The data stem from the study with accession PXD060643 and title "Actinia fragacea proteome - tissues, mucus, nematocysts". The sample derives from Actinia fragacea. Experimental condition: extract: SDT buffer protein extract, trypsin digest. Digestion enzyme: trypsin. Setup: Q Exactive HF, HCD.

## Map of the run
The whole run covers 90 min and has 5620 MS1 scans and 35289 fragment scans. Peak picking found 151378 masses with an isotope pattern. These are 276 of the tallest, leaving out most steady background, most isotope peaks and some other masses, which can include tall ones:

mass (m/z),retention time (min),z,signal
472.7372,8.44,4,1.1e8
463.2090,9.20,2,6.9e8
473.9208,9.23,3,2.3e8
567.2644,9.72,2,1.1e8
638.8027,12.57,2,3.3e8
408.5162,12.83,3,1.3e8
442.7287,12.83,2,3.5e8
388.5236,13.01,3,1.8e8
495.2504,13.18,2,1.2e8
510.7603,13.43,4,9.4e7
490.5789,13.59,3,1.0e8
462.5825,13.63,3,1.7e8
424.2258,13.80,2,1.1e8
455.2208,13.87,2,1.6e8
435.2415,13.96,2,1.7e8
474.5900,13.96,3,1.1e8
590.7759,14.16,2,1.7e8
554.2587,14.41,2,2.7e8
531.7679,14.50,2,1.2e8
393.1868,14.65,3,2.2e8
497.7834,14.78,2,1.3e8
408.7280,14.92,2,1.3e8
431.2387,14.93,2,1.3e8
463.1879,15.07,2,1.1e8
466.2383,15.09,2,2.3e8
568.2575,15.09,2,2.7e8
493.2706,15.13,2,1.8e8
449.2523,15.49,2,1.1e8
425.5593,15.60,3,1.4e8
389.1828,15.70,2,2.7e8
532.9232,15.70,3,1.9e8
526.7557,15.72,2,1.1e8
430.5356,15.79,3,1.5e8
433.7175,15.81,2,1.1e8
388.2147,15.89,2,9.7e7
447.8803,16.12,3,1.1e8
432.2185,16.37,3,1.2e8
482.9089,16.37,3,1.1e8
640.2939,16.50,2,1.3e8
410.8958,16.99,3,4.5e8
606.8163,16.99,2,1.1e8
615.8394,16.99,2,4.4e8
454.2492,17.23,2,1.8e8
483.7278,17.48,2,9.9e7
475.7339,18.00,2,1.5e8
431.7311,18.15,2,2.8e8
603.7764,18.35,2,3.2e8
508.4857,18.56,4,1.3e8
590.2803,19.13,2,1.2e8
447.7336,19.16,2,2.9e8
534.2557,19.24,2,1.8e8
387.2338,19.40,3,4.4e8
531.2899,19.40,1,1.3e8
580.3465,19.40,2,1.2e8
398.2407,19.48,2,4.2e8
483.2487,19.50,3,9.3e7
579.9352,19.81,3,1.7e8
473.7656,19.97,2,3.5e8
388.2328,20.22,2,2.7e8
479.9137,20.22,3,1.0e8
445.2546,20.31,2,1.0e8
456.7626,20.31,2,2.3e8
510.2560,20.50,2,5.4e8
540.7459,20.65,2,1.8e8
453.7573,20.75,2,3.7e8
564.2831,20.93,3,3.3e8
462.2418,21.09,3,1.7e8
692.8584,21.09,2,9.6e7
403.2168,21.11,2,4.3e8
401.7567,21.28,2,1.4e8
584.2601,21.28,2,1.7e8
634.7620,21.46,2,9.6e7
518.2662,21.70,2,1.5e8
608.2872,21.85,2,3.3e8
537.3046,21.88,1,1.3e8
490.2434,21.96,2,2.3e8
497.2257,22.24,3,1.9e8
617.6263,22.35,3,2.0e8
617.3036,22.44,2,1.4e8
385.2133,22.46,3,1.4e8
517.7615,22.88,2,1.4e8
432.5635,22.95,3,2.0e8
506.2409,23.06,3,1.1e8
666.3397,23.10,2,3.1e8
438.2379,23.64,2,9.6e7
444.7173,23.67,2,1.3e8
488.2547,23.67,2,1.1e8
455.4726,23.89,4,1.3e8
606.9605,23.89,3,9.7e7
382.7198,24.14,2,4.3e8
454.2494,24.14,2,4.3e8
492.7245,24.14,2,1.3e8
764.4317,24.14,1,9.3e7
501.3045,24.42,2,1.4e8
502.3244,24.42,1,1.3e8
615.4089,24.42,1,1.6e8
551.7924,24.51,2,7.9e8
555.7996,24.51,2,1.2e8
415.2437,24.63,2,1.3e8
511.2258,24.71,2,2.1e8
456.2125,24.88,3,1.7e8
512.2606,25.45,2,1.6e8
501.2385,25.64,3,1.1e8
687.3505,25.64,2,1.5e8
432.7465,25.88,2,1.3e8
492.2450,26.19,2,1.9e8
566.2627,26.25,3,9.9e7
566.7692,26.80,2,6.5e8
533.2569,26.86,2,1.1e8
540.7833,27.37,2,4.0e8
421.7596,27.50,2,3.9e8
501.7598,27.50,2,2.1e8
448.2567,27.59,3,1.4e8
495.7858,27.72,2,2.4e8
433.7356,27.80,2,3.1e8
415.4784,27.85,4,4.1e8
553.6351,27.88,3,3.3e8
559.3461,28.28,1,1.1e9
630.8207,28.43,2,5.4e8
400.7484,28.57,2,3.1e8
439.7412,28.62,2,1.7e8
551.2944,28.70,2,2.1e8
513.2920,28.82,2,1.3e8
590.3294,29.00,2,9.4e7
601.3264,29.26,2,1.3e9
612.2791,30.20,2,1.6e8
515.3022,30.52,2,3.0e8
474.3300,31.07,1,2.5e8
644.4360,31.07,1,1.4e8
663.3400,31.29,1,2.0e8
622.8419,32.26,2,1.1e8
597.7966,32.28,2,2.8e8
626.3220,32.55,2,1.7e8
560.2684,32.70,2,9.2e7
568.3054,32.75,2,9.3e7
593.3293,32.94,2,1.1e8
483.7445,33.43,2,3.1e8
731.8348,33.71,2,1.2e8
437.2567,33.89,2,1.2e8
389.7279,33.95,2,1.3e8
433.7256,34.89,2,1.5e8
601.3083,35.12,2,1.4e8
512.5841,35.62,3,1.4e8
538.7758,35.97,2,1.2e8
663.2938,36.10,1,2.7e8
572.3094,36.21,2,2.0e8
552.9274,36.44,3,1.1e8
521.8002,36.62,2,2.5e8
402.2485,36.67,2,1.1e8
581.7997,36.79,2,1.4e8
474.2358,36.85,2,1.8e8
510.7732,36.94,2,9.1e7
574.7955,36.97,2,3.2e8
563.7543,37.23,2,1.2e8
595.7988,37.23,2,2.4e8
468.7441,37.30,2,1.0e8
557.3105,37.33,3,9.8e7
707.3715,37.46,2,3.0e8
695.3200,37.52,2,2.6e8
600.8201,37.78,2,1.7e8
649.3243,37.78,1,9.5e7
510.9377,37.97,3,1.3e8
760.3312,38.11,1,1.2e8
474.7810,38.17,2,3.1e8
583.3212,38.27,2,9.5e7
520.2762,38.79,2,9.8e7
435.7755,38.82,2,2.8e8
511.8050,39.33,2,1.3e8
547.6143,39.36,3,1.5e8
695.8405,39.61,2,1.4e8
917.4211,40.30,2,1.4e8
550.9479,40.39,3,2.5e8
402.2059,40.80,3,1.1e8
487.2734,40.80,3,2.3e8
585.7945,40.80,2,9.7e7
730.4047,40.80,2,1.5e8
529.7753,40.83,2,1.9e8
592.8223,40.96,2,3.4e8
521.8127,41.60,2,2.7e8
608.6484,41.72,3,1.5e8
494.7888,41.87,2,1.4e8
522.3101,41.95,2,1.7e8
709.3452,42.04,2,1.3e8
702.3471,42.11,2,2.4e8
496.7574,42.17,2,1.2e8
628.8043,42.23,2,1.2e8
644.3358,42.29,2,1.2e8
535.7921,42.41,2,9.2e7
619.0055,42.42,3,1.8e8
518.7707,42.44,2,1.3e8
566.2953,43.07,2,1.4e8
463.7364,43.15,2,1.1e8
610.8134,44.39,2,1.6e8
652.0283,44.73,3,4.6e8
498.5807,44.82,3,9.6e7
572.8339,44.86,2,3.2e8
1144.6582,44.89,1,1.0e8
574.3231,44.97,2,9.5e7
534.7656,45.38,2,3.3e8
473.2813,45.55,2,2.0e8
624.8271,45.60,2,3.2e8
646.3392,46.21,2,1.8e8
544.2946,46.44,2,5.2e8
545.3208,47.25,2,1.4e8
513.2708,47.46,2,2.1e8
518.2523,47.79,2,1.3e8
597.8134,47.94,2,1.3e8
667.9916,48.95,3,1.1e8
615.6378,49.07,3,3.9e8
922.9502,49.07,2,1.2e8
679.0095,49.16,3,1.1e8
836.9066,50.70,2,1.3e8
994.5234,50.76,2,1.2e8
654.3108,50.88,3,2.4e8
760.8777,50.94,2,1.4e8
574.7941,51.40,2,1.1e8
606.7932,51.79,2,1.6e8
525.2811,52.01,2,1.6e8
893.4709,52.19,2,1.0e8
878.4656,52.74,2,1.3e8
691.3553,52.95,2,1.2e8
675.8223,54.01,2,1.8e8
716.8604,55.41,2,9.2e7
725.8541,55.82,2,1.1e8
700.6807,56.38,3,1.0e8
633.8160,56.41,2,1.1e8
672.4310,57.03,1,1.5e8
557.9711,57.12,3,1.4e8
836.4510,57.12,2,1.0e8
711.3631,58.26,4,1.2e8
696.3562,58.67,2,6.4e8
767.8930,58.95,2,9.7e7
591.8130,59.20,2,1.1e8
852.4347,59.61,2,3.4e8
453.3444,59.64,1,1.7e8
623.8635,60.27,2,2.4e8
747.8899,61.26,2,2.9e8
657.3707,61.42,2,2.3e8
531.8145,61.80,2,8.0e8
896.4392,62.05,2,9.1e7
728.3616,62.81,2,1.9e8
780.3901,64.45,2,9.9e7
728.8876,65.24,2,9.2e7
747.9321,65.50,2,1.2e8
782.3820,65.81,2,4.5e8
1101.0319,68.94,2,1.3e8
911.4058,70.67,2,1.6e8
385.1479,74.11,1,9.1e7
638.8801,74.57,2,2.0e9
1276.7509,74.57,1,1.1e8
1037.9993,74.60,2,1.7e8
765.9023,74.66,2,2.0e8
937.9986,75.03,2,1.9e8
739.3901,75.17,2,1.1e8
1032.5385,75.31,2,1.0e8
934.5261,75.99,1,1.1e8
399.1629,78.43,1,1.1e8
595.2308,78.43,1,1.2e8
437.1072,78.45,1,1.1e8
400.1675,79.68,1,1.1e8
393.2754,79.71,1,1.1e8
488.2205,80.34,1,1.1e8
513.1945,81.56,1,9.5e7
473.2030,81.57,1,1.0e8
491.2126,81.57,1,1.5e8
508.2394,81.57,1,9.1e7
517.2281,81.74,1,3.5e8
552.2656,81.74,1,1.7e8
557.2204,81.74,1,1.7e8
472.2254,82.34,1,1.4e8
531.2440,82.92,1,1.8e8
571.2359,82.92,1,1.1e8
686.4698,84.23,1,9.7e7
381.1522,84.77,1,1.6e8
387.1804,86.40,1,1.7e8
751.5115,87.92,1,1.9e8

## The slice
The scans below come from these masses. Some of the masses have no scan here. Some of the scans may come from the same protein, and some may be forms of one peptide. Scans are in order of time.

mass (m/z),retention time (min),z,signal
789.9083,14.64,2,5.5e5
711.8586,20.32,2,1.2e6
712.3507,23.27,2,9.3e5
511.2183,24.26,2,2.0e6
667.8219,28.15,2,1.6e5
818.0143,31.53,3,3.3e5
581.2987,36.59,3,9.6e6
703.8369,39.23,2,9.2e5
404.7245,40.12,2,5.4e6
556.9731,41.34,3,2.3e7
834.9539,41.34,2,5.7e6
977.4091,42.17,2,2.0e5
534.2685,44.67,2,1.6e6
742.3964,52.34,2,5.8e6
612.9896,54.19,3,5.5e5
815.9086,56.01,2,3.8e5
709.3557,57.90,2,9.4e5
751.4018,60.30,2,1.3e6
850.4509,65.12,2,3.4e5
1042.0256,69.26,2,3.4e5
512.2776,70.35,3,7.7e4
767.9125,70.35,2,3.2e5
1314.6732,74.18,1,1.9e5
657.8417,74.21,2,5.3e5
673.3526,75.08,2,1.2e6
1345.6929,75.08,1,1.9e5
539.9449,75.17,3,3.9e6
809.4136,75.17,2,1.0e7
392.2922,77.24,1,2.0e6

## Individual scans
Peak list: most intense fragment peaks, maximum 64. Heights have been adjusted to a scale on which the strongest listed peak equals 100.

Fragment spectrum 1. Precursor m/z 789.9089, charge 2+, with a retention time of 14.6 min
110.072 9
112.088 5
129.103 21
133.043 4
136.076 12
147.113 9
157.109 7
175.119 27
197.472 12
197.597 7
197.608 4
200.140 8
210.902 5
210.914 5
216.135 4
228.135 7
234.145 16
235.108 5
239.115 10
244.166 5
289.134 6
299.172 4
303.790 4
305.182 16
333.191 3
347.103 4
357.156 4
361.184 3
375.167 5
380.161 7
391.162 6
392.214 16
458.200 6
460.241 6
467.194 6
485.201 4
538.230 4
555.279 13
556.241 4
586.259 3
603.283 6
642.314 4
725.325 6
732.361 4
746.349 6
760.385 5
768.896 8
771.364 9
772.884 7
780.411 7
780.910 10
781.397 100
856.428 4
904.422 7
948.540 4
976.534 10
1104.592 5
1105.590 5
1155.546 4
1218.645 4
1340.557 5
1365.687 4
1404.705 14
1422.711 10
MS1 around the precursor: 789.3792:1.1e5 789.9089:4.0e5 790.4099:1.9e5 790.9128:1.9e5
Fragment assignments: 175.12 [y1 +R]; 361.18 [y3 +GE]; 603.28 [y6 +GAN]; 856.43 [y9 +GPV]; 1155.55 [y12 +GNQ]; 1365.69 [y14 +PI]; 1422.71 [y15 +G]; 780.41 [b8]; 976.53 [b10 +PV]; 1104.59 [b12 +GA]; 1218.65 [b13 +N]; 1404.71 [b15 +GE]; 157.11 [y1-H2O]; 458.20 [y4-NH3]; 586.26 [y6-NH3]; 948.54 [a10]; 780.91 [prec-H2O++]; 781.40 [prec-NH3++]; 228.14 [int VGA]; 112.09 [immonium R-NH3]; 1105.59 [b12 isotope]
Suggested sequence: RGPIGNQGPVGANGER 99%
Source protein: Collagen alpha-1(I) chain-like (LOC116295430, A0A6P8HUN6, Actinia tenebrosa)

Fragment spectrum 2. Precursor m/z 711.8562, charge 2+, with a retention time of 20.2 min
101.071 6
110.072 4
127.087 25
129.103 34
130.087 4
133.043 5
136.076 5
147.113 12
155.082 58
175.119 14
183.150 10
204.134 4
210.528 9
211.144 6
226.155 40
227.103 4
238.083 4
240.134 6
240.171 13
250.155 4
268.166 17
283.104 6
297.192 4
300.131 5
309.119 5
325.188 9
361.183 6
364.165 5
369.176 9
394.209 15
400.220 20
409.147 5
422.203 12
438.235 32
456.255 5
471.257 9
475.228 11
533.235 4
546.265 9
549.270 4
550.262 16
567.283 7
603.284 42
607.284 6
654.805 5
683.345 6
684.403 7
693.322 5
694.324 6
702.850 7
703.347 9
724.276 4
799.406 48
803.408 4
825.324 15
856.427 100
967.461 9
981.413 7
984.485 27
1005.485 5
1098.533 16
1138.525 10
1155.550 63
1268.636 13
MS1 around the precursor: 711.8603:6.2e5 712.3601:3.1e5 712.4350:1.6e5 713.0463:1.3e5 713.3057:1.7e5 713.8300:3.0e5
Relative to scan 1, the neutral mass is about 156.11 Da lighter. The peaks in common include scan 1's y1, y3, y6, y9 and y12.
Fragment assignments: 175.12 [y1 +R]; 361.18 [y3 +GE]; 475.23 [y4 +N]; 546.27 [y5 +A]; 603.28 [y6 +G]; 799.41 [y8 +PV]; 856.43 [y9 +G]; 984.49 [y10 +Q]; 1098.53 [y11 +N]; 1155.55 [y12 +G]; 1268.64 [y13 +I]; 683.35 [y14++ +P]; 155.08 [b2 +GP]; 268.17 [b3 +I]; 325.19 [b4 +G]; 567.28 [b6 +NQ]; 967.46 [y10-NH3]; 1138.53 [y12-NH3]; 250.16 [b3-H2O]; 422.20 [b5-NH3]; 550.26 [b6-NH3]; 607.28 [b7-NH3]; 803.41 [b9-NH3]; 127.09 [a2]; 240.17 [a3]; 297.19 [a4]; 702.85 [prec-H2O++]; 703.35 [prec-NH3++]; 183.15 [int PI-CO]; 211.14 [int PI]; 300.13 [int GNQ]; 101.07 [immonium Q]
Suggested sequence: GPIGNQGPVGANGER 99%
Source protein: Collagen alpha-1(I) chain-like (LOC116295430, A0A6P8HUN6, Actinia tenebrosa)

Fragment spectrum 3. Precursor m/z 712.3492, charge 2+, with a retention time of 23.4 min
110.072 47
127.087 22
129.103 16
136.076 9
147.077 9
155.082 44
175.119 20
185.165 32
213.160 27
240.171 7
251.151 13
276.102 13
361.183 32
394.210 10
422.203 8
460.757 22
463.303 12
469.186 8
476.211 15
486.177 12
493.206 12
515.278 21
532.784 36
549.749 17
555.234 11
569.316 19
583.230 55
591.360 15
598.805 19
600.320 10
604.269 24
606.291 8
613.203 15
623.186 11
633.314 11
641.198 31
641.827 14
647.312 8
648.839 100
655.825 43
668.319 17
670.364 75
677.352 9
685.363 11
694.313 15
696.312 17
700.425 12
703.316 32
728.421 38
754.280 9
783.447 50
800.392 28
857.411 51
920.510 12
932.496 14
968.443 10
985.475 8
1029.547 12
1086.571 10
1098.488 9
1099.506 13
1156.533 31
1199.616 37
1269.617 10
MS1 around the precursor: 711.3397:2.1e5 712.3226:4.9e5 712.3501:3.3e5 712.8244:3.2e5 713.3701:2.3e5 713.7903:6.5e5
Relative to scan 2, this peptide measures about 0.99 Da heavier. The peaks in common include scan 2's b2, y1 and y3. Shifted by that mass: scan 2's y4 to 476.21, y6 to 604.27, y8 to 800.39, y9 to 857.41, y10 to 985.48.
Fragment assignments: 175.12 [y1 +R]; 361.18 [y3 +GE]; 476.21 [y4 +N[Deamidated]]; 604.27 [y6 +GA]; 800.39 [y8 +PV]; 857.41 [y9 +G]; 985.48 [y10 +Q]; 1099.51 [y11 +N]; 1156.53 [y12 +G]; 1269.62 [y13 +I]; 155.08 [b2 +GP]; 968.44 [y10-NH3]; 422.20 [b5-NH3]; 127.09 [a2]; 240.17 [a3]
Suggested sequence: GPIGNQGPVGAN[Deamidated]GER 99%
Source protein: Collagen alpha-1(I) chain-like (LOC116295430, A0A6P8HUN6, Actinia tenebrosa)

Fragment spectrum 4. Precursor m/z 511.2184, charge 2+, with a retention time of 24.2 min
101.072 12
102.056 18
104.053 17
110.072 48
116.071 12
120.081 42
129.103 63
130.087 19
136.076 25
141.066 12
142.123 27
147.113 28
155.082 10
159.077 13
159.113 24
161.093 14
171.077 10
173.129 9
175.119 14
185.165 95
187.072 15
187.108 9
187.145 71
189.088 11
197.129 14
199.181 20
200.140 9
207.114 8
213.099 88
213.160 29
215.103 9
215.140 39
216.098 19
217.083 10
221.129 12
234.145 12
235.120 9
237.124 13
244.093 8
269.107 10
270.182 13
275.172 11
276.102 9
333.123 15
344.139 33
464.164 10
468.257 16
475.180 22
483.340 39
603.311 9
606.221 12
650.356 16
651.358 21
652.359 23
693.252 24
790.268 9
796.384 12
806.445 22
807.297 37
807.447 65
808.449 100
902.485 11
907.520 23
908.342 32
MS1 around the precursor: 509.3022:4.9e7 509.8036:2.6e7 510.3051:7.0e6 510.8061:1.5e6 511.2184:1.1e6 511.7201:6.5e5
Fragment assignments: 213.10 [y2 +HG]; 344.14 [y3 +M]; 475.18 [y4 +M]; 606.22 [y5 +M]; 693.25 [y6 +S]; 807.30 [y7 +N]; 908.34 [y8 +T]; 215.14 [b2 +IT]; 790.27 [y7-NH3]; 197.13 [b2-H2O]; 187.15 [a2]; 333.12 [int NSM]; 464.16 [int NSMM]; 104.05 [immonium M]; 110.07 [immonium H]
Suggested sequence: ITNSMMMHG 99%
Source protein: 40S ribosomal protein S5 (LOC116308666, A0A6P8J4M8, Actinia tenebrosa)

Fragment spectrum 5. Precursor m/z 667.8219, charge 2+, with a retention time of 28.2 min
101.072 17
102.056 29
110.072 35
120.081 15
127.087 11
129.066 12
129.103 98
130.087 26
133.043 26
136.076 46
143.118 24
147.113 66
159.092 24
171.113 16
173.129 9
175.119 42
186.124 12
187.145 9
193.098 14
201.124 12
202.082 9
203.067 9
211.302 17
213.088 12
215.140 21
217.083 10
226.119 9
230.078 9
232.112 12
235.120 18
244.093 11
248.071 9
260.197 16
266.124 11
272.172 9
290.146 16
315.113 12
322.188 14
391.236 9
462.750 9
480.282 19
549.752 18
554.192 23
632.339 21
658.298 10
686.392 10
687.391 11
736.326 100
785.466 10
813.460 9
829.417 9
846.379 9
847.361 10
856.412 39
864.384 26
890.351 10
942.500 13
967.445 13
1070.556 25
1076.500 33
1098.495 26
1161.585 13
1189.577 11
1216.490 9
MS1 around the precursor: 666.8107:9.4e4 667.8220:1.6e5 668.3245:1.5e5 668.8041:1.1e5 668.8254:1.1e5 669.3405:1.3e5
Fragment assignments: -
Suggested sequence: unassigned

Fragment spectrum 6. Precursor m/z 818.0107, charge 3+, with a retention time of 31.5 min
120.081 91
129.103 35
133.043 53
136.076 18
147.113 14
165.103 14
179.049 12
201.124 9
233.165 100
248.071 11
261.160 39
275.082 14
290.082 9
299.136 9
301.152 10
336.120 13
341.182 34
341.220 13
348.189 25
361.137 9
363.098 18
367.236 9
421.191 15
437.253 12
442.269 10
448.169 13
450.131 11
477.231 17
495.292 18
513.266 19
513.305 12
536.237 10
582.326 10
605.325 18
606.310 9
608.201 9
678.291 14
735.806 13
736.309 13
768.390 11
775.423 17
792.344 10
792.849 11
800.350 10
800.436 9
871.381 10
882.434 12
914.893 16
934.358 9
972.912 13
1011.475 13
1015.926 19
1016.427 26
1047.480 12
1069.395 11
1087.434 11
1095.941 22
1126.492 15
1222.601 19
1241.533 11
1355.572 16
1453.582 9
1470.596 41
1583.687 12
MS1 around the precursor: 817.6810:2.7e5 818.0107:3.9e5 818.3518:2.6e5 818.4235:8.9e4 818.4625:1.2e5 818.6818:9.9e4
Fragment assignments: 147.11 [y1 +K]; 348.19 [y3 +SN]; 477.23 [y4 +E]; 605.33 [y5 +K]; 768.39 [y6 +Y]; 882.43 [y7 +N]; 1011.48 [y8 +E]; 1241.53 [y10 +DD]; 1355.57 [y11 +N]; 678.29 [y11++]; 1470.60 [y12 +D]; 735.81 [y12++]; 1583.69 [y13 +I]; 792.34 [y13++]; 871.38 [y15++ +SA]; 261.16 [b2 +LF]; 129.10 [y1-H2O]; 1453.58 [y12-NH3]; 1087.43 [b19-H2O++]; 233.17 [a2]; 120.08 [immonium F]; 136.08 [immonium Y]; 736.31 [y12++ isotope]; 792.85 [y13++ isotope]
Suggested sequence: LFC[Trioxidation]SDPSAIDNDDENYKESNK 80%
Source protein: Hephaestin-like protein isoform X1 (LOC116308768, A0A6P8J5W3, Actinia tenebrosa), if the peptide is right

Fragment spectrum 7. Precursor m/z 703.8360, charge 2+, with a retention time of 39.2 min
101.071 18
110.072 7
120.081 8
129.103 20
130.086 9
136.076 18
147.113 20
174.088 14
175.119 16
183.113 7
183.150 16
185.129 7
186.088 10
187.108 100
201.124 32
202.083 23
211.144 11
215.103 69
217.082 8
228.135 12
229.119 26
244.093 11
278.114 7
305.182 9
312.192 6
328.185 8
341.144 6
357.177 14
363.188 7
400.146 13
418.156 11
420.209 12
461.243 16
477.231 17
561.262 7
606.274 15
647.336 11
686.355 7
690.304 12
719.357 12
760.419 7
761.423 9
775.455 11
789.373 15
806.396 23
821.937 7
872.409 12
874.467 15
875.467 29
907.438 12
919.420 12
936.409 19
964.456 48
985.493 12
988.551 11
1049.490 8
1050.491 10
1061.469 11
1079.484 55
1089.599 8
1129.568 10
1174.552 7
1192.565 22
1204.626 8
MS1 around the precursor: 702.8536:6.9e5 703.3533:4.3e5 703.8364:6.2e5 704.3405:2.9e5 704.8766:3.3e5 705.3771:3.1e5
Fragment assignments: 147.11 [y1 +K]; 363.19 [y3 +SE]; 477.23 [y4 +N]; 606.27 [y5 +E]; 719.36 [y6 +L]; 806.40 [y7 +S]; 907.44 [y8 +T]; 964.46 [y9 +G]; 1079.48 [y10 +D]; 1192.57 [y11 +L]; 215.10 [b2 +DV]; 328.19 [b3 +L]; 129.10 [y1-H2O]; 130.09 [y1-NH3]; 1061.47 [y10-H2O]; 1174.55 [y11-H2O]; 187.11 [a2]; 174.09 [int NS-CO]; 183.11 [int SL-H2O]; 201.12 [int SL]; 202.08 [int NS]; 217.08 [int SE]; 229.12 [int LD]; 244.09 [int EN]; 357.18 [int LEN]
Suggested sequence: DVLDGTSLENSEK 99%
Source protein: Hephaestin-like protein isoform X1 (LOC116308768, A0A6P8J5W3, Actinia tenebrosa)

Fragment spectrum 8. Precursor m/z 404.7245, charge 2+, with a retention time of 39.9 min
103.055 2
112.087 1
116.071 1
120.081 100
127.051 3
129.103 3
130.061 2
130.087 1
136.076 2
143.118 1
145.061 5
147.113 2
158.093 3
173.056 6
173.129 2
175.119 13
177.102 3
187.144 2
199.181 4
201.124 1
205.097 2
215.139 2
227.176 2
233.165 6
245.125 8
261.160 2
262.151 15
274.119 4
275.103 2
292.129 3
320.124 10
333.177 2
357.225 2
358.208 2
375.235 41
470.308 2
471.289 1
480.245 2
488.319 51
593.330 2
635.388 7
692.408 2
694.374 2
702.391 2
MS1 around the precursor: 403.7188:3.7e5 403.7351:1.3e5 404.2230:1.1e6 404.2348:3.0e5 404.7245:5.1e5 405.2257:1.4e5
Fragment assignments: 175.12 [y1 +R]; 375.24 [y3 +SL]; 488.32 [y4 +I]; 635.39 [y5 +F]; 173.06 [b2 +GD]; 320.12 [b3 +F]; 158.09 [y1-NH3]; 357.23 [y3-H2O]; 358.21 [y3-NH3]; 470.31 [y4-H2O]; 471.29 [y4-NH3]; 145.06 [a2]; 292.13 [a3]; 173.13 [int IS-CO]; 201.12 [int IS]; 233.17 [int FI-CO]; 261.16 [int FI]; 112.09 [immonium R-NH3]; 120.08 [immonium F]
Suggested sequence: GDFISLR as its M+1 isotope 80%; else FGDILSR as its M+1 isotope 5%
Source protein: RNA helicase (LOC116298618, A0A6P8IBR7, Actinia tenebrosa), if the peptide is right

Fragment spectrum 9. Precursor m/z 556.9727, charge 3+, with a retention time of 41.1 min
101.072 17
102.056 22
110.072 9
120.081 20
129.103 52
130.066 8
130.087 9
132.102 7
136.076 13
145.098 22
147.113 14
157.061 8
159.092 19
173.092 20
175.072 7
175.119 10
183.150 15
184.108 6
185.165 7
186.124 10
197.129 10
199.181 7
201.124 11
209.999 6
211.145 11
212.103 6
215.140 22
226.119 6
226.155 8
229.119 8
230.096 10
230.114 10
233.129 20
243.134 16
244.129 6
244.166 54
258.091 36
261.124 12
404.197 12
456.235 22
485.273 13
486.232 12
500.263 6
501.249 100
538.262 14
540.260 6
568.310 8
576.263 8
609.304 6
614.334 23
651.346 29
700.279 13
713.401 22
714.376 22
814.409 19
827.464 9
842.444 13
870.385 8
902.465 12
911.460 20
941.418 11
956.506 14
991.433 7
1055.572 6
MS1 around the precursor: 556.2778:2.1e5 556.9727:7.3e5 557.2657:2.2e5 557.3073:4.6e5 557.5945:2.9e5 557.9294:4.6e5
Fragment assignments: 147.11 [y1 +K]; 244.17 [y2 +P]; 404.20 [y3 +C[Carbamidomethyl]]; 501.25 [y4 +P]; 614.33 [y5 +I]; 713.40 [y6 +V]; 842.44 [y7 +E]; 186.12 [b2 +GK]; 485.27 [b5 +GEI]; 714.38 [b7 +TQ]; 827.46 [b8 +L]; 956.51 [b9 +E]; 1055.57 [b10 +V]; 129.10 [y1-H2O]; 130.09 [y1-NH3]; 226.16 [y2-H2O]; 226.12 [b3-NH3]; 568.31 [b6-H2O]; 101.07 [immonium Q]; 102.06 [immonium E]
Suggested sequence: GKGEITQLEVIPC[Carbamidomethyl]PK 99%
Source protein: NPC intracellular cholesterol transporter 2-like (LOC116295019, A0A6P8HQC9, Actinia tenebrosa)

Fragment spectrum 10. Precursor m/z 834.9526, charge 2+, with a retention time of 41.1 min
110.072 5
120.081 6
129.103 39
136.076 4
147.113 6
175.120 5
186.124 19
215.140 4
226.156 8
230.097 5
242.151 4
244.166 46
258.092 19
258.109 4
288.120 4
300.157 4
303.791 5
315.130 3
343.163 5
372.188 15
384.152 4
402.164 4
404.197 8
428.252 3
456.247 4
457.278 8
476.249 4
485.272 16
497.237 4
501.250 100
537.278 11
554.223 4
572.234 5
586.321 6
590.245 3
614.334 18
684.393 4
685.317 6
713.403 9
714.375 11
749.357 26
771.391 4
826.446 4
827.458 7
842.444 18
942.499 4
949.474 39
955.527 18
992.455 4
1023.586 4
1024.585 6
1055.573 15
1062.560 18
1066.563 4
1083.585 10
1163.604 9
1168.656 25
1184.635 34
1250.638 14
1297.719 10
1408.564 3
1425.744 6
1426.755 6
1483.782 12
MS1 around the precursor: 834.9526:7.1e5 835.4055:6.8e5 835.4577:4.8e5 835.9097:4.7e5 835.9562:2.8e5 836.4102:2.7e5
Same neutral mass as scan 9, at another charge and at about the same time. Shared peaks include scan 9's b10, y1, y2, y3, y4, y5, y6 and y7.
Fragment assignments: 147.11 [y1 +K]; 244.17 [y2 +P]; 404.20 [y3 +C[Carbamidomethyl]]; 501.25 [y4 +P]; 614.33 [y5 +I]; 713.40 [y6 +V]; 842.44 [y7 +E]; 955.53 [y8 +L]; 1083.59 [y9 +Q]; 1184.64 [y10 +T]; 1297.72 [y11 +I]; 1426.76 [y12 +E]; 1483.78 [y13 +G]; 186.12 [b2 +GK]; 372.19 [b4 +GE]; 485.27 [b5 +I]; 586.32 [b6 +T]; 714.38 [b7 +Q]; 827.46 [b8 +L]; 1055.57 [b10 +EV]; 1168.66 [b11 +I]; 1425.74 [b13 +PC[Carbamidomethyl]]; 129.10 [y1-H2O]; 226.16 [y2-H2O]; 1066.56 [y9-NH3]; 457.28 [a5]; 826.45 [prec-NH3++]; 215.14 [int IT]; 230.10 [int PC[Carbamidomethyl]-CO]; 242.15 [int QL]; 258.09 [int PC[Carbamidomethyl]]; 300.16 [int GEI]; 428.25 [int KGEI]
Suggested sequence: GKGEITQLEVIPC[Carbamidomethyl]PK 99%
Source protein: NPC intracellular cholesterol transporter 2-like (LOC116295019, A0A6P8HQC9, Actinia tenebrosa)

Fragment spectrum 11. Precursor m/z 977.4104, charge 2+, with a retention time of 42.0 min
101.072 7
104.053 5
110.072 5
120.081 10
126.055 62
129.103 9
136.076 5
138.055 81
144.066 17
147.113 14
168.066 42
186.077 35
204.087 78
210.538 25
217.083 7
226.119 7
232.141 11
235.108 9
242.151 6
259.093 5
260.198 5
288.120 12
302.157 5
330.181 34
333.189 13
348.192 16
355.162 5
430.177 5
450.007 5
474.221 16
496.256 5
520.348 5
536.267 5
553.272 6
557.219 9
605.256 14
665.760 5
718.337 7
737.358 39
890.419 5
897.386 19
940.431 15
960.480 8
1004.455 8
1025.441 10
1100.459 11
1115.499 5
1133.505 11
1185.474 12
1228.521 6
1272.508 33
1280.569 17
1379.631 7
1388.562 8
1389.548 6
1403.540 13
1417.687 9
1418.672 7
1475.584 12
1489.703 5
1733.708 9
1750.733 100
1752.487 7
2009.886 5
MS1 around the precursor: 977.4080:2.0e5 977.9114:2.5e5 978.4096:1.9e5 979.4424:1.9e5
Fragment assignments: 232.14 [y2 +GR]; 333.19 [y3 +T]; 496.26 [y4 +Y]; 553.27 [y5 +G]; 737.36 [y7 +PS]; 897.39 [y8 +C[Carbamidomethyl]]; 1025.44 [y9 +Q]; 1185.47 [y10 +C[Carbamidomethyl]]; 1272.51 [y11 +S]; 1403.54 [y12 +M]; 235.11 [b2 +FS]; 348.19 [b3 +I]; 330.18 [b3-H2O]; 138.06 [oxonium HexNAc fragment]; 144.07 [oxonium HexNAc fragment]; 168.07 [oxonium HexNAc-2H2O]; 186.08 [oxonium HexNAc-H2O]; 204.09 [oxonium HexNAc]; 1750.73 [Y0]; 101.07 [immonium Q]; 104.05 [immonium M]; 120.08 [immonium F]; 136.08 [immonium Y]
Suggested sequence: FSIMSC[Carbamidomethyl]QC[Carbamidomethyl]PSGYTGR with O-linked sugar of composition HexNAc1 (+203.079 Da); the site is not settled 90%
Source protein: Mucin-like protein (LOC116288478, A0A6P8H454, Actinia tenebrosa)

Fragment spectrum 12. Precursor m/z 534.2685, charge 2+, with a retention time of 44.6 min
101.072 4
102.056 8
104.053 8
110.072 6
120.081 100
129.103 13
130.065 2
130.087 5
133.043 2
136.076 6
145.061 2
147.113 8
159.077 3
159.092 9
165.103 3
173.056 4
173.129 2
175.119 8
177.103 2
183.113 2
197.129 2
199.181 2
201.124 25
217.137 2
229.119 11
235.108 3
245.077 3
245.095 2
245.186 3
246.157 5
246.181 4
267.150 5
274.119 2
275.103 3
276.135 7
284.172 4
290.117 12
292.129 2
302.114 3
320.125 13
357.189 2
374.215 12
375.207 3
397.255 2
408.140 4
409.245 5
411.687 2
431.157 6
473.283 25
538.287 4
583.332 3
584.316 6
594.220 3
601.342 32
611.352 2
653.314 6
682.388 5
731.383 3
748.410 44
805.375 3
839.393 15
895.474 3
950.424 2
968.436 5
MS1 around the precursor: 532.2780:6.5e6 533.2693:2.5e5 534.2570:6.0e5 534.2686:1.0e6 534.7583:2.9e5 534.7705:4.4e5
Fragment assignments: 175.12 [y1 +R]; 246.16 [y2 +A]; 374.22 [y3 +Q]; 473.28 [y4 +V]; 601.34 [y5 +Q]; 748.41 [y6 +F]; 895.47 [y7 +F]; 173.06 [b2 +DG]; 320.13 [b3 +F]; 357.19 [y3-NH3]; 584.32 [y5-NH3]; 731.38 [y6-NH3]; 302.11 [b3-H2O]; 145.06 [a2]; 292.13 [a3]; 276.14 [int FQ]; 101.07 [immonium Q]; 120.08 [immonium F]
Suggested sequence: DGFFQVQAR 99%
Source protein: Mucin-like protein (LOC116288478, A0A6P8H454, Actinia tenebrosa)
Apparently also in the isolation window: VEWDEYVK (2+), giving 147.11 [y1]; 229.12 [b2]; 246.18 [y2]; 409.25 [y3]; 538.29 [y4]; 653.31 [y5]; 839.39 [y6]; 968.44 [y7]

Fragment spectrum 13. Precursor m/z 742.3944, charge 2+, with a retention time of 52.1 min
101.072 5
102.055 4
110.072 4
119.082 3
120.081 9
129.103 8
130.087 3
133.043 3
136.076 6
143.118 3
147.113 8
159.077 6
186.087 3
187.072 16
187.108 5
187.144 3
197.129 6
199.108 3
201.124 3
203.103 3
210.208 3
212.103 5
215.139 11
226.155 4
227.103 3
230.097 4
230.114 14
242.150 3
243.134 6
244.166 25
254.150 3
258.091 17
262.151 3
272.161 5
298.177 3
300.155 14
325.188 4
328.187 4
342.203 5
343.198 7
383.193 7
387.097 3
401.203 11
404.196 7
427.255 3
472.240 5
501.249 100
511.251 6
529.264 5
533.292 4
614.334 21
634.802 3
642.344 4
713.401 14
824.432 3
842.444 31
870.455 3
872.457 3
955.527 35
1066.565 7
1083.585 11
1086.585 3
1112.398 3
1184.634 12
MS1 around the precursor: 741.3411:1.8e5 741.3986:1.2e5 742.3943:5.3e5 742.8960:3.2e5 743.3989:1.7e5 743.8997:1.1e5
Compared with scan 10, this peptide measures about 185.12 Da lighter. The peaks in common include that scan's y3, y4, y5, y6, y7, y8, y9 and y10. Shifted by that mass: scan 10's b4 to 187.07 (b2 here), b5 to 300.16 (b3 here), b6 to 401.20 (b4 here), b7 to 529.26 (b5 here), b8 to 642.34 (b6 here).
Fragment assignments: 147.11 [y1 +K]; 244.17 [y2 +P]; 404.20 [y3 +C[Carbamidomethyl]]; 501.25 [y4 +P]; 614.33 [y5 +I]; 713.40 [y6 +V]; 842.44 [y7 +E]; 955.53 [y8 +L]; 1083.59 [y9 +Q]; 1184.63 [y10 +T]; 187.07 [b2 +GE]; 300.16 [b3 +I]; 401.20 [b4 +T]; 529.26 [b5 +Q]; 642.34 [b6 +L]; 870.46 [b8 +EV]; 129.10 [y1-H2O]; 130.09 [y1-NH3]; 226.16 [y2-H2O]; 824.43 [y7-H2O]; 1066.57 [y9-NH3]; 533.29 [y9-H2O++]; 383.19 [b4-H2O]; 511.25 [b5-H2O]; 159.08 [a2]; 272.16 [a3]; 187.14 [int IT-CO]; 197.13 [int IT-H2O]; 212.10 [int TQ-H2O]; 215.14 [int IT]; 230.10 [int PC[Carbamidomethyl]-CO]; 230.11 [int TQ]; 242.15 [int QL]; 243.13 [int EI]; 258.09 [int PC[Carbamidomethyl]]; 325.19 [int ITQ-H2O]; 342.20 [int LEV]; 343.20 [int ITQ]; 472.24 [int EITQ]; 101.07 [immonium Q]; 102.06 [immonium E]; 133.04 [immonium C(cam)]
Suggested sequence: GEITQLEVIPC[Carbamidomethyl]PK 99%
Source protein: NPC intracellular cholesterol transporter 2-like (LOC116295019, A0A6P8HQC9, Actinia tenebrosa)

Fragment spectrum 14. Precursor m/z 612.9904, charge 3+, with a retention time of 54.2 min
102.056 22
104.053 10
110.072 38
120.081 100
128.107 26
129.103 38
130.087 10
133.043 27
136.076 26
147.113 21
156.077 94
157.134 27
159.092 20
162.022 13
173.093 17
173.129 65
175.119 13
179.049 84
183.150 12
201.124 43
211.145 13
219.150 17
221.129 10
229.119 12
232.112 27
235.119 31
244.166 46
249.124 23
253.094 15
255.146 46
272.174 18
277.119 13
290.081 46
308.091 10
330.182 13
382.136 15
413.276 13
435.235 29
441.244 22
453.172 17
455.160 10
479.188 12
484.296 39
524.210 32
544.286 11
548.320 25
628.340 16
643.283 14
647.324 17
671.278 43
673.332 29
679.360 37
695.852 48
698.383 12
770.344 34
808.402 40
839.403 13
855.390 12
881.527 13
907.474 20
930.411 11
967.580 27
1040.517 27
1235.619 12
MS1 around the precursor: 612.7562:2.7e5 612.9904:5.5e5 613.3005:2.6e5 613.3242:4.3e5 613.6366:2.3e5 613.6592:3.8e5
Fragment assignments: 156.08 [y1 +H]; 255.15 [y2 +V]; 441.24 [y4 +SV]; 221.13 [y4++]; 698.38 [y7 +SAV]; 647.32 [y12++]; 695.85 [y13++ +P]; 201.12 [b2 +VT]; 330.18 [b3-H2O]; 173.13 [a2]; 382.14 [int HED]; 479.19 [int PHED]; 102.06 [immonium E]; 110.07 [immonium H]; 120.08 [immonium F]
Suggested sequence: VTFVPHEDLTSAVSVVH 90%
Source protein: NPC intracellular cholesterol transporter 2-like (LOC116295019, A0A6P8HQC9, Actinia tenebrosa)

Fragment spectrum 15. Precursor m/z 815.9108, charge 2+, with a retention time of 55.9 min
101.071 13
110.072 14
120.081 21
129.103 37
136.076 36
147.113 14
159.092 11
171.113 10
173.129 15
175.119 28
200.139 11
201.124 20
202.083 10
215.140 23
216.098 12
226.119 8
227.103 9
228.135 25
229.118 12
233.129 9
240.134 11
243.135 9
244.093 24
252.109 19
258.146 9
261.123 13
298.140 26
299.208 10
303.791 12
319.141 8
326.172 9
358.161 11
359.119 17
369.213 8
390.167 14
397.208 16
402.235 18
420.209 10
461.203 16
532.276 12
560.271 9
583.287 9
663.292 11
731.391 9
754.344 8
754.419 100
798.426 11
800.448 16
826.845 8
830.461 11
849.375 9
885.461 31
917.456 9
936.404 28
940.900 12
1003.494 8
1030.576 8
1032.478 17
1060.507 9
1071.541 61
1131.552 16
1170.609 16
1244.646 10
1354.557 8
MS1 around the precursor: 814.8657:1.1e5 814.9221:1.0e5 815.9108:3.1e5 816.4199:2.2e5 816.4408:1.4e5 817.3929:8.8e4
Fragment assignments: 175.12 [y1 +R]; 917.46 [y7]; 1032.48 [y8 +D]; 1131.55 [y9 +V]; 1244.65 [y10 +I]; 258.15 [b2 +KE]; 240.13 [b2-H2O]
Suggested sequence: KEEIVDEIEELER 90%
Source protein: Partner of Y14 and mago-like (LOC116286446, A0A6P8H7W1, Actinia tenebrosa)

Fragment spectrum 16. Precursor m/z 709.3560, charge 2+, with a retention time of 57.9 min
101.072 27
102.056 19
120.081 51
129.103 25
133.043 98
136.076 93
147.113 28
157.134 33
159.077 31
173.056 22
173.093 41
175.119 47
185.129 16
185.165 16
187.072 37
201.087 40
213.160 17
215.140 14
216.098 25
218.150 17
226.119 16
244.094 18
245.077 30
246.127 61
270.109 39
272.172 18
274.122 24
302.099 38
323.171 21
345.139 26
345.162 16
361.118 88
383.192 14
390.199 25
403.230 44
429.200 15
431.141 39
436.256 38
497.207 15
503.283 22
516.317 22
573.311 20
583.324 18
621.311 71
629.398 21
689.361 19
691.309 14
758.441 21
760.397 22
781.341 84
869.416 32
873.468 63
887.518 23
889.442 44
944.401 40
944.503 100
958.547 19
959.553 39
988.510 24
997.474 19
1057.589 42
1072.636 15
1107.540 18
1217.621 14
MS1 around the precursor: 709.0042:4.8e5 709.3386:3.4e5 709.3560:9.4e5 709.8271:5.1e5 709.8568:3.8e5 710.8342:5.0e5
Fragment assignments: 147.11 [y1 +K]; 218.15 [y2 +A]; 403.23 [y4 +NA]; 516.32 [y5 +I]; 629.40 [y6 +L]; 758.44 [y7 +E]; 873.47 [y8 +D]; 944.50 [y9 +A]; 1057.59 [y10 +L]; 1217.62 [y11 +C[Carbamidomethyl]]; 201.09 [b2 +AE]; 361.12 [b3 +C[Carbamidomethyl]]; 129.10 [y1-H2O]; 997.47 [b9-H2O]; 173.09 [a2]; 429.20 [int LADE]; 102.06 [immonium E]; 133.04 [immonium C(cam)]
Suggested sequence: AEC[Carbamidomethyl]LADELINAAK 99%
Source protein: 40S ribosomal protein S5 (LOC116308666, A0A6P8J4M8, Actinia tenebrosa)

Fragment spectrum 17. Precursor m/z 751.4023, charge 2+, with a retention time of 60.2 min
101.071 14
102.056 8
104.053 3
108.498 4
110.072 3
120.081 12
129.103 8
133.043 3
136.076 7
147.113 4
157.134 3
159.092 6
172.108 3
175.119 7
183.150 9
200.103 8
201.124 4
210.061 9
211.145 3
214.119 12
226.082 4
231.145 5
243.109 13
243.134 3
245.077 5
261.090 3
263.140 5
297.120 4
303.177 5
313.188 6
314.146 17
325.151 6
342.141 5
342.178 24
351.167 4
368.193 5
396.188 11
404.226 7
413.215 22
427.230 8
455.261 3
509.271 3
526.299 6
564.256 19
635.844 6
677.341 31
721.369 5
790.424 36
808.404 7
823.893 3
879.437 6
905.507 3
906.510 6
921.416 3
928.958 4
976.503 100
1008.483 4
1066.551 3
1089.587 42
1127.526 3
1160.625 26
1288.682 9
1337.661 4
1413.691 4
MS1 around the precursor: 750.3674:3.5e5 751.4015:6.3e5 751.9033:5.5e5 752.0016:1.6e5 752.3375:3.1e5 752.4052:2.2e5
Fragment assignments: 175.12 [y1 +R]; 303.18 [y3 +GA]; 404.23 [y4 +T]; 564.26 [y5 +C[Carbamidomethyl]]; 677.34 [y6 +L]; 790.42 [y7 +L]; 976.50 [y8 +W]; 1089.59 [y9 +I]; 1160.63 [y10 +A]; 1288.68 [y11 +Q]; 214.12 [b2 +VN]; 342.18 [b3 +Q]; 413.22 [b4 +A]; 526.30 [b5 +I]; 635.84 [y11-H2O++]; 325.15 [b3-NH3]; 396.19 [b4-NH3]; 509.27 [b5-NH3]; 172.11 [int QA-CO]; 200.10 [int QA]; 243.11 [int NQ]; 313.19 [int QAI]; 314.15 [int NQA]; 427.23 [int NQAI]; 101.07 [immonium Q]; 133.04 [immonium C(cam)]; 159.09 [immonium W]
Suggested sequence: VNQAIWLLC[Carbamidomethyl]TGAR 99%
Source protein: 40S ribosomal protein S5 (LOC116308666, A0A6P8J4M8, Actinia tenebrosa)

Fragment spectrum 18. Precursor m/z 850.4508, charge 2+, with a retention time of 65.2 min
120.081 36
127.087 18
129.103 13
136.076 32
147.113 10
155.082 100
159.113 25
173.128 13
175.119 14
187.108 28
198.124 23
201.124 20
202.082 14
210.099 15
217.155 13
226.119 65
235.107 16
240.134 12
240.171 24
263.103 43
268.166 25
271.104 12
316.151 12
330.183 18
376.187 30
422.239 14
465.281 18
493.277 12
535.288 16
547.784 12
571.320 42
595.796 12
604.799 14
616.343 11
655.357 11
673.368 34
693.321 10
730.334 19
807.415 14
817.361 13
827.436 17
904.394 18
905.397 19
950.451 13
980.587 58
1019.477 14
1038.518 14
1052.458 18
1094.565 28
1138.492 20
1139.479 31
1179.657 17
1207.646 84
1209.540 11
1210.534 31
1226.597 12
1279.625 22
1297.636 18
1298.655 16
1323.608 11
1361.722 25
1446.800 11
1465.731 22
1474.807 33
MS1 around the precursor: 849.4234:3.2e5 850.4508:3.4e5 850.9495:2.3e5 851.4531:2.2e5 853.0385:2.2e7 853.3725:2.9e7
Fragment assignments: 217.16 [y2 +VV]; 201.12 [b2 +VT]; 1038.52 [b9]; 1226.60 [b11 +TS]; 1297.64 [b12 +A]; 330.18 [b3-H2O]; 604.80 [b11-H2O++]; 1279.63 [b12-H2O]; 1465.73 [b14-H2O]; 173.13 [a2]; 120.08 [immonium F]
Suggested sequence: VTFVPHEDLTSAVSVV 80%
Source protein: NPC intracellular cholesterol transporter 2-like (LOC116295019, A0A6P8HQC9, Actinia tenebrosa), if the peptide is right

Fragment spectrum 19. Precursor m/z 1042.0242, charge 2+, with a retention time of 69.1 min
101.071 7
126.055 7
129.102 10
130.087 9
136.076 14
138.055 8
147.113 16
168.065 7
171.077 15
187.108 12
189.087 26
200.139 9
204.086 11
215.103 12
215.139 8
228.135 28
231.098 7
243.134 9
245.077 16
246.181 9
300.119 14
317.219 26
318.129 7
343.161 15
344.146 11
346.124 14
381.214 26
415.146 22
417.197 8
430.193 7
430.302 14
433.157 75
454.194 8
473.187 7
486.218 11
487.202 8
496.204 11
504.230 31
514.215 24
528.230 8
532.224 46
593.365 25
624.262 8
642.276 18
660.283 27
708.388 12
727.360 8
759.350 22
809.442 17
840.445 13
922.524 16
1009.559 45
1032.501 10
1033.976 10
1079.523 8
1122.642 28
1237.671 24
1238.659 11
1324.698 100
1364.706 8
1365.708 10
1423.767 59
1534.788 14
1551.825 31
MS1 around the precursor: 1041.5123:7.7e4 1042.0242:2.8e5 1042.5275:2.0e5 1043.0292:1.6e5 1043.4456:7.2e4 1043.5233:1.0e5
Fragment assignments: 147.11 [y1 +K]; 246.18 [y2 +V]; 317.22 [y3 +A]; 430.30 [y4 +I]; 593.37 [y5 +Y]; 708.39 [y6 +D]; 809.44 [y7 +T]; 922.52 [y8 +L]; 1009.56 [y9 +S]; 1122.64 [y10 +I]; 1237.67 [y11 +D]; 1324.70 [y12 +S]; 1423.77 [y13 +V]; 1551.83 [y14 +Q]; 189.09 [b2 +ST]; 318.13 [b3 +E]; 433.16 [b4 +D]; 532.22 [b5 +V]; 660.28 [b6 +Q]; 759.35 [b7 +V]; 129.10 [y1-H2O]; 130.09 [y1-NH3]; 1534.79 [y14-NH3]; 171.08 [b2-H2O]; 300.12 [b3-H2O]; 415.15 [b4-H2O]; 514.22 [b5-H2O]; 642.28 [b6-H2O]; 504.23 [a5]; 187.11 [int VS]; 200.14 [int VQ-CO]; 215.10 [int DV]; 215.14 [int LT]; 228.14 [int VQ]; 231.10 [int TE]; 245.08 [int ED]; 343.16 [int DVQ]; 344.15 [int EDV]; 346.12 [int TED]; 417.20 [int SLTD]; 430.19 [int QVSD]; 101.07 [immonium Q]; 136.08 [immonium Y]
Suggested sequence: STEDVQVSDISLTDYIAVK 99%
Source protein: 40S ribosomal protein S5 (LOC116308666, A0A6P8J4M8, Actinia tenebrosa)

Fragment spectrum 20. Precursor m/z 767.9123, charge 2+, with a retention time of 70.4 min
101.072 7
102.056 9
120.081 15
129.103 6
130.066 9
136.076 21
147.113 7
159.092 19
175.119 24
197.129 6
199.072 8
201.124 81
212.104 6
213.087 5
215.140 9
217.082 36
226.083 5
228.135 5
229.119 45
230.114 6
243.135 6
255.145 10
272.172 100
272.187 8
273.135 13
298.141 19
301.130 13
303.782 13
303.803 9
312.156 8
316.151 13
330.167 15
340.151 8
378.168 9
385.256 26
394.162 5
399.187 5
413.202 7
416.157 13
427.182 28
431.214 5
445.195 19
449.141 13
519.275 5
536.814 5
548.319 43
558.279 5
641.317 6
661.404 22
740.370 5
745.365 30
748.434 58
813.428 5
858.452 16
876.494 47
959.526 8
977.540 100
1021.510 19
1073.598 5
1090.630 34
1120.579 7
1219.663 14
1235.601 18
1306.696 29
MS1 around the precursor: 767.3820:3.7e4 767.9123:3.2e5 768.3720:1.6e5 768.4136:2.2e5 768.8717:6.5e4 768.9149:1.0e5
Fragment assignments: 175.12 [y1 +R]; 272.17 [y2 +P]; 385.26 [y3 +I]; 548.32 [y4 +Y]; 661.40 [y5 +I]; 748.43 [y6 +S]; 876.49 [y7 +Q]; 977.54 [y8 +T]; 1090.63 [y9 +L]; 1219.66 [y10 +E]; 1306.70 [y11 +S]; 229.12 [b2 +DI]; 316.15 [b3 +S]; 445.20 [b4 +E]; 558.28 [b5 +L]; 255.15 [y2-NH3]; 959.53 [y8-H2O]; 1073.60 [y9-NH3]; 536.81 [y9-H2O++]; 298.14 [b3-H2O]; 427.18 [b4-H2O]; 641.32 [b6-H2O]; 201.12 [a2]; 197.13 [int LT-H2O]; 199.07 [int SE-H2O]; 212.10 [int TQ-H2O]; 215.14 [int LT]; 217.08 [int SE]; 230.11 [int TQ]; 243.14 [int EL]; 312.16 [int ISE-H2O]; 330.17 [int ISE]; 431.21 [int SELT]; 101.07 [immonium Q]; 102.06 [immonium E]; 136.08 [immonium Y]
Suggested sequence: DISELTQSIYIPR 99%
Source protein: H(+)-transporting two-sector ATPase (LOC116298244, A0A6P8IB06, Actinia tenebrosa)

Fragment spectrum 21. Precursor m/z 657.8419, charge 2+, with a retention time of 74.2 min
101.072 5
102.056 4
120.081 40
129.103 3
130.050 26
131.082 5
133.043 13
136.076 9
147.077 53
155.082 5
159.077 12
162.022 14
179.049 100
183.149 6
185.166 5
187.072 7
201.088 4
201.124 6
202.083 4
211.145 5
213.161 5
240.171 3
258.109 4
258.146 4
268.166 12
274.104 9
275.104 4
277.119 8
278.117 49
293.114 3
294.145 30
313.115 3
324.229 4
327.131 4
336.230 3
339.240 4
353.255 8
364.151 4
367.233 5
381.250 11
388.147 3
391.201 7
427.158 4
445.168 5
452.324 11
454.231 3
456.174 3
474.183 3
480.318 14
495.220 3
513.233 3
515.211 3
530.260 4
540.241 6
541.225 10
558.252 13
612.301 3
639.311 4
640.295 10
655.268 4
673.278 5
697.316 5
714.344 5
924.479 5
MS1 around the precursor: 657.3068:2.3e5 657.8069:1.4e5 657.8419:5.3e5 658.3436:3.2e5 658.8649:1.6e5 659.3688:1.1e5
Fragment assignments: 179.05 [y1 +C[Carbamidomethyl]]; 278.12 [y2 +V]; 391.20 [y3 +I]; 187.07 [b2 +DA]; 388.15 [b4 +NS]; 445.17 [b5 +G]; 558.25 [b6 +L]; 714.34 [b8 +VG]; 924.48 [b10 +PI]; 427.16 [b5-H2O]; 540.24 [b6-H2O]; 541.23 [b6-NH3]; 639.31 [b7-H2O]; 640.30 [b7-NH3]; 697.32 [b8-NH3]; 159.08 [a2]; 530.26 [a6]; 258.15 [int SGL]; 268.17 [int GPI]; 324.23 [int PII]; 367.23 [int LVGP]; 381.25 [int GPII]; 133.04 [immonium C(cam)]
Suggested sequence: DANSGLVGPIIVC[Carbamidomethyl] 99%
Source protein: Hephaestin-like protein isoform X1 (LOC116308768, A0A6P8J5W3, Actinia tenebrosa)

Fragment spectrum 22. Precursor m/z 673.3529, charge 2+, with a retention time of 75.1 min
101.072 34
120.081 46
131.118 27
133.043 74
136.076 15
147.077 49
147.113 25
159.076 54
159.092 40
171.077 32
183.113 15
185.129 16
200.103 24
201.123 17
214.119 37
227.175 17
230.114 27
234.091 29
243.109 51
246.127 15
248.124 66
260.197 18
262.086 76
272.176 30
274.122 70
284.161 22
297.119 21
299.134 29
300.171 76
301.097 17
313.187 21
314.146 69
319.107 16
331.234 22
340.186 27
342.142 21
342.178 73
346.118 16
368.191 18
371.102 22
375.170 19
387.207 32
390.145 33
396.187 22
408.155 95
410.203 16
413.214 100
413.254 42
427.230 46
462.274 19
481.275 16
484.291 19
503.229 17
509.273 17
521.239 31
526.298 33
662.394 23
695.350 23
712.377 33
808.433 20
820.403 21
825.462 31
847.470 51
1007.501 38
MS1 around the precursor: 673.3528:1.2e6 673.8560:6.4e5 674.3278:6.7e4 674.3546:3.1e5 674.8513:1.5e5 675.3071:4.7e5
Against scan 17, this peptide measures about 156.10 Da lighter. Recurring here: scan 17's b2, b3, b4 and b5. Moved by the same mass: that scan's y3 to 147.08 (y2 here), y4 to 248.12 (y3 here), y5 to 408.16 (y4 here), y6 to 521.24 (y5 here), y8 to 820.40 (y7 here).
Fragment assignments: 147.08 [y2 +GA]; 248.12 [y3 +T]; 408.16 [y4 +C[Carbamidomethyl]]; 521.24 [y5 +L]; 820.40 [y7 +WL]; 214.12 [b2 +VN]; 342.18 [b3 +Q]; 413.21 [b4 +A]; 526.30 [b5 +I]; 712.38 [b6 +W]; 825.46 [b7 +L]; 230.11 [y3-H2O]; 390.15 [y4-H2O]; 503.23 [y5-H2O]; 396.19 [b4-NH3]; 509.27 [b5-NH3]; 695.35 [b6-NH3]; 808.43 [b7-NH3]; 301.10 [int C[Carbamidomethyl]TG-H2O]; 313.19 [int QAI]; 314.15 [int NQA]; 319.11 [int C[Carbamidomethyl]TG]; 375.17 [int LC[Carbamidomethyl]T]; 387.21 [int LLC[Carbamidomethyl]]; 413.25 [int IWL]; 427.23 [int NQAI]; 484.29 [int AIWL]; 101.07 [immonium Q]; 133.04 [immonium C(cam)]; 159.09 [immonium W]
Suggested sequence: VNQAIWLLC[Carbamidomethyl]TGA 99%
Source protein: 40S ribosomal protein S5 (LOC116308666, A0A6P8J4M8, Actinia tenebrosa)

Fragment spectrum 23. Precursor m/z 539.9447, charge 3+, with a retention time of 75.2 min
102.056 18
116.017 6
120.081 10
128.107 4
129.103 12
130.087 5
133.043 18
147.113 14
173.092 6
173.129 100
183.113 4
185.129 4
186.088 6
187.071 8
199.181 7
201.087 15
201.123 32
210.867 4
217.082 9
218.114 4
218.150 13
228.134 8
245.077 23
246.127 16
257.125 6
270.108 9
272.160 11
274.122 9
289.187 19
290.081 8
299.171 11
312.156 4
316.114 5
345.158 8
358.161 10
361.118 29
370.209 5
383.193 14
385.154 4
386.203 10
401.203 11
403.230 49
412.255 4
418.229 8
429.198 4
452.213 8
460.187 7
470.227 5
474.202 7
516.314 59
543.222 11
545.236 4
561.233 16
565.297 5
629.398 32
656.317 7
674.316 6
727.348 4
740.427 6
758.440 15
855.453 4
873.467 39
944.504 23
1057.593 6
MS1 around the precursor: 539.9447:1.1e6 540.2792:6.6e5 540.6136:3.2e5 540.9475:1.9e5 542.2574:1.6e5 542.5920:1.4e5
Against scan 16, the neutral mass is about 200.11 Da heavier. Recurring here: that scan's y2, y4, y5, y6, y7, y8, y9 and y10. Moved by the same mass: scan 16's b2 to 401.20 (b4 here), b3 to 561.23 (b5 here).
Fragment assignments: 147.11 [y1 +K]; 218.15 [y2 +A]; 289.19 [y3 +A]; 403.23 [y4 +N]; 516.31 [y5 +I]; 629.40 [y6 +L]; 758.44 [y7 +E]; 873.47 [y8 +D]; 944.50 [y9 +A]; 1057.59 [y10 +L]; 201.12 [b2 +SI]; 272.16 [b3 +A]; 401.20 [b4 +E]; 561.23 [b5 +C[Carbamidomethyl]]; 674.32 [b6 +L]; 129.10 [y1-H2O]; 130.09 [y1-NH3]; 386.20 [y4-NH3]; 740.43 [y7-H2O]; 855.45 [y8-H2O]; 183.11 [b2-H2O]; 383.19 [b4-H2O]; 543.22 [b5-H2O]; 727.35 [b7-H2O]; 173.13 [a2]; 173.09 [int AE-CO]; 185.13 [int IA]; 186.09 [int NA]; 187.07 [int AD]; 201.09 [int AE]; 217.08 [int DE-CO]; 228.13 [int IN]; 245.08 [int DE]; 246.13 [int C[Carbamidomethyl]L-CO]; 257.13 [int NAA]; 274.12 [int C[Carbamidomethyl]L]; 290.08 [int EC[Carbamidomethyl]]; 299.17 [int INA]; 316.11 [int ADE]; 345.16 [int C[Carbamidomethyl]LA]; 358.16 [int DEL]; 361.12 [int AEC[Carbamidomethyl]]; 370.21 [int INAA]; 412.26 [int LINA]; 429.20 [int LADE]; 460.19 [int C[Carbamidomethyl]LAD]; 474.20 [int IAEC[Carbamidomethyl]]; 102.06 [immonium E]; 133.04 [immonium C(cam)]
Suggested sequence: SIAEC[Carbamidomethyl]LADELINAAK 99%
Source protein: 40S ribosomal protein S5 (LOC116308666, A0A6P8J4M8, Actinia tenebrosa)

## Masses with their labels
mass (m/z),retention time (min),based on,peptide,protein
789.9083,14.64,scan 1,RGPIGNQGPVGANGER,Collagen alpha-1(I) chain-like (A0A6P8HUN6)
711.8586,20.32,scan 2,GPIGNQGPVGANGER,Collagen alpha-1(I) chain-like (A0A6P8HUN6)
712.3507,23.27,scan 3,GPIGNQGPVGAN[Deamidated]GER,Collagen alpha-1(I) chain-like (A0A6P8HUN6)
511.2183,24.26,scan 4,ITNSMMMHG,40S ribosomal protein S5 (A0A6P8J4M8)
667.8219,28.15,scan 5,no label,-
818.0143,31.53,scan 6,LFC[Trioxidation]SDPSAIDNDDENYKESNK (uncertain),"Hephaestin-like protein isoform X1 (A0A6P8J5W3), if the peptide is right"
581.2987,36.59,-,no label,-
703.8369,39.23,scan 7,DVLDGTSLENSEK,Hephaestin-like protein isoform X1 (A0A6P8J5W3)
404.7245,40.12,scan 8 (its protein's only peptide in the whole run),GDFISLR as its M+1 isotope (uncertain),"RNA helicase (A0A6P8IBR7), if the peptide is right (rests on one peptide)"
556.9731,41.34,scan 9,GKGEITQLEVIPC[Carbamidomethyl]PK,NPC intracellular cholesterol transporter 2-like (A0A6P8HQC9)
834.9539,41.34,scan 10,GKGEITQLEVIPC[Carbamidomethyl]PK,NPC intracellular cholesterol transporter 2-like (A0A6P8HQC9)
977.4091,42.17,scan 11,FSIMSC[Carbamidomethyl]QC[Carbamidomethyl]PSGYTGR with O-linked sugar of composition HexNAc1 (+203.079 Da); the site is not settled,Mucin-like protein (A0A6P8H454)
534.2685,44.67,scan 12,DGFFQVQAR,Mucin-like protein (A0A6P8H454)
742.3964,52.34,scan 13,GEITQLEVIPC[Carbamidomethyl]PK,NPC intracellular cholesterol transporter 2-like (A0A6P8HQC9)
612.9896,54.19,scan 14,VTFVPHEDLTSAVSVVH,NPC intracellular cholesterol transporter 2-like (A0A6P8HQC9)
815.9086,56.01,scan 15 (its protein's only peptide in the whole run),KEEIVDEIEELER,Partner of Y14 and mago-like (A0A6P8H7W1) (rests on one peptide)
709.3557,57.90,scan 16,AEC[Carbamidomethyl]LADELINAAK,40S ribosomal protein S5 (A0A6P8J4M8)
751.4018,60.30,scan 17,VNQAIWLLC[Carbamidomethyl]TGAR,40S ribosomal protein S5 (A0A6P8J4M8)
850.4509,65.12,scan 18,VTFVPHEDLTSAVSVV (uncertain),"NPC intracellular cholesterol transporter 2-like (A0A6P8HQC9), if the peptide is right"
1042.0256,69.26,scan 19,STEDVQVSDISLTDYIAVK,40S ribosomal protein S5 (A0A6P8J4M8)
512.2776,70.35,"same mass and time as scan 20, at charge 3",DISELTQSIYIPR,H(+)-transporting two-sector ATPase (A0A6P8IB06)
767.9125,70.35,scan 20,DISELTQSIYIPR,H(+)-transporting two-sector ATPase (A0A6P8IB06)
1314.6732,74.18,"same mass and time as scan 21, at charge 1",DANSGLVGPIIVC[Carbamidomethyl],Hephaestin-like protein isoform X1 (A0A6P8J5W3)
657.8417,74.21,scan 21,DANSGLVGPIIVC[Carbamidomethyl],Hephaestin-like protein isoform X1 (A0A6P8J5W3)
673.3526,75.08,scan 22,VNQAIWLLC[Carbamidomethyl]TGA,40S ribosomal protein S5 (A0A6P8J4M8)
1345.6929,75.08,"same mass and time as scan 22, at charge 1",VNQAIWLLC[Carbamidomethyl]TGA,40S ribosomal protein S5 (A0A6P8J4M8)
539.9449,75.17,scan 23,SIAEC[Carbamidomethyl]LADELINAAK,40S ribosomal protein S5 (A0A6P8J4M8)
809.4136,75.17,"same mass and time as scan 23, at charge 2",SIAEC[Carbamidomethyl]LADELINAAK,40S ribosomal protein S5 (A0A6P8J4M8)
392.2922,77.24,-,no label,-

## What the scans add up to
- Scans 1, 2 and 3: 2 peptides of Collagen alpha-1(I) chain-like (LOC116295430, A0A6P8HUN6, Actinia tenebrosa). These scans cover residues 1082-1097 of its 1457 residues.
- Scans 4, 16, 17, 19, 22 and 23: 6 peptides of 40S ribosomal protein S5 (LOC116308666, A0A6P8J4M8, Actinia tenebrosa). These scans cover residues 49-67, 97-105, 172-184 and 193-207 of its 229 residues.
- Scans 7 and 21: 2 peptides of Hephaestin-like protein isoform X1 (LOC116308768, A0A6P8J5W3, Actinia tenebrosa). These scans cover residues 762-774 and 914-926 of its 1123 residues. Scan 6 may belong here too.
- Scans 9, 10, 13 and 14: 3 peptides of NPC intracellular cholesterol transporter 2-like (LOC116295019, A0A6P8HQC9, Actinia tenebrosa). These scans cover residues 32-46 and 61-77 of its 152 residues. Scan 18 may belong here too.
- Scans 11 and 12: 2 peptides of Mucin-like protein (LOC116288478, A0A6P8H454, Actinia tenebrosa). These scans cover residues 267-275 and 612-626 of its 1135 residues.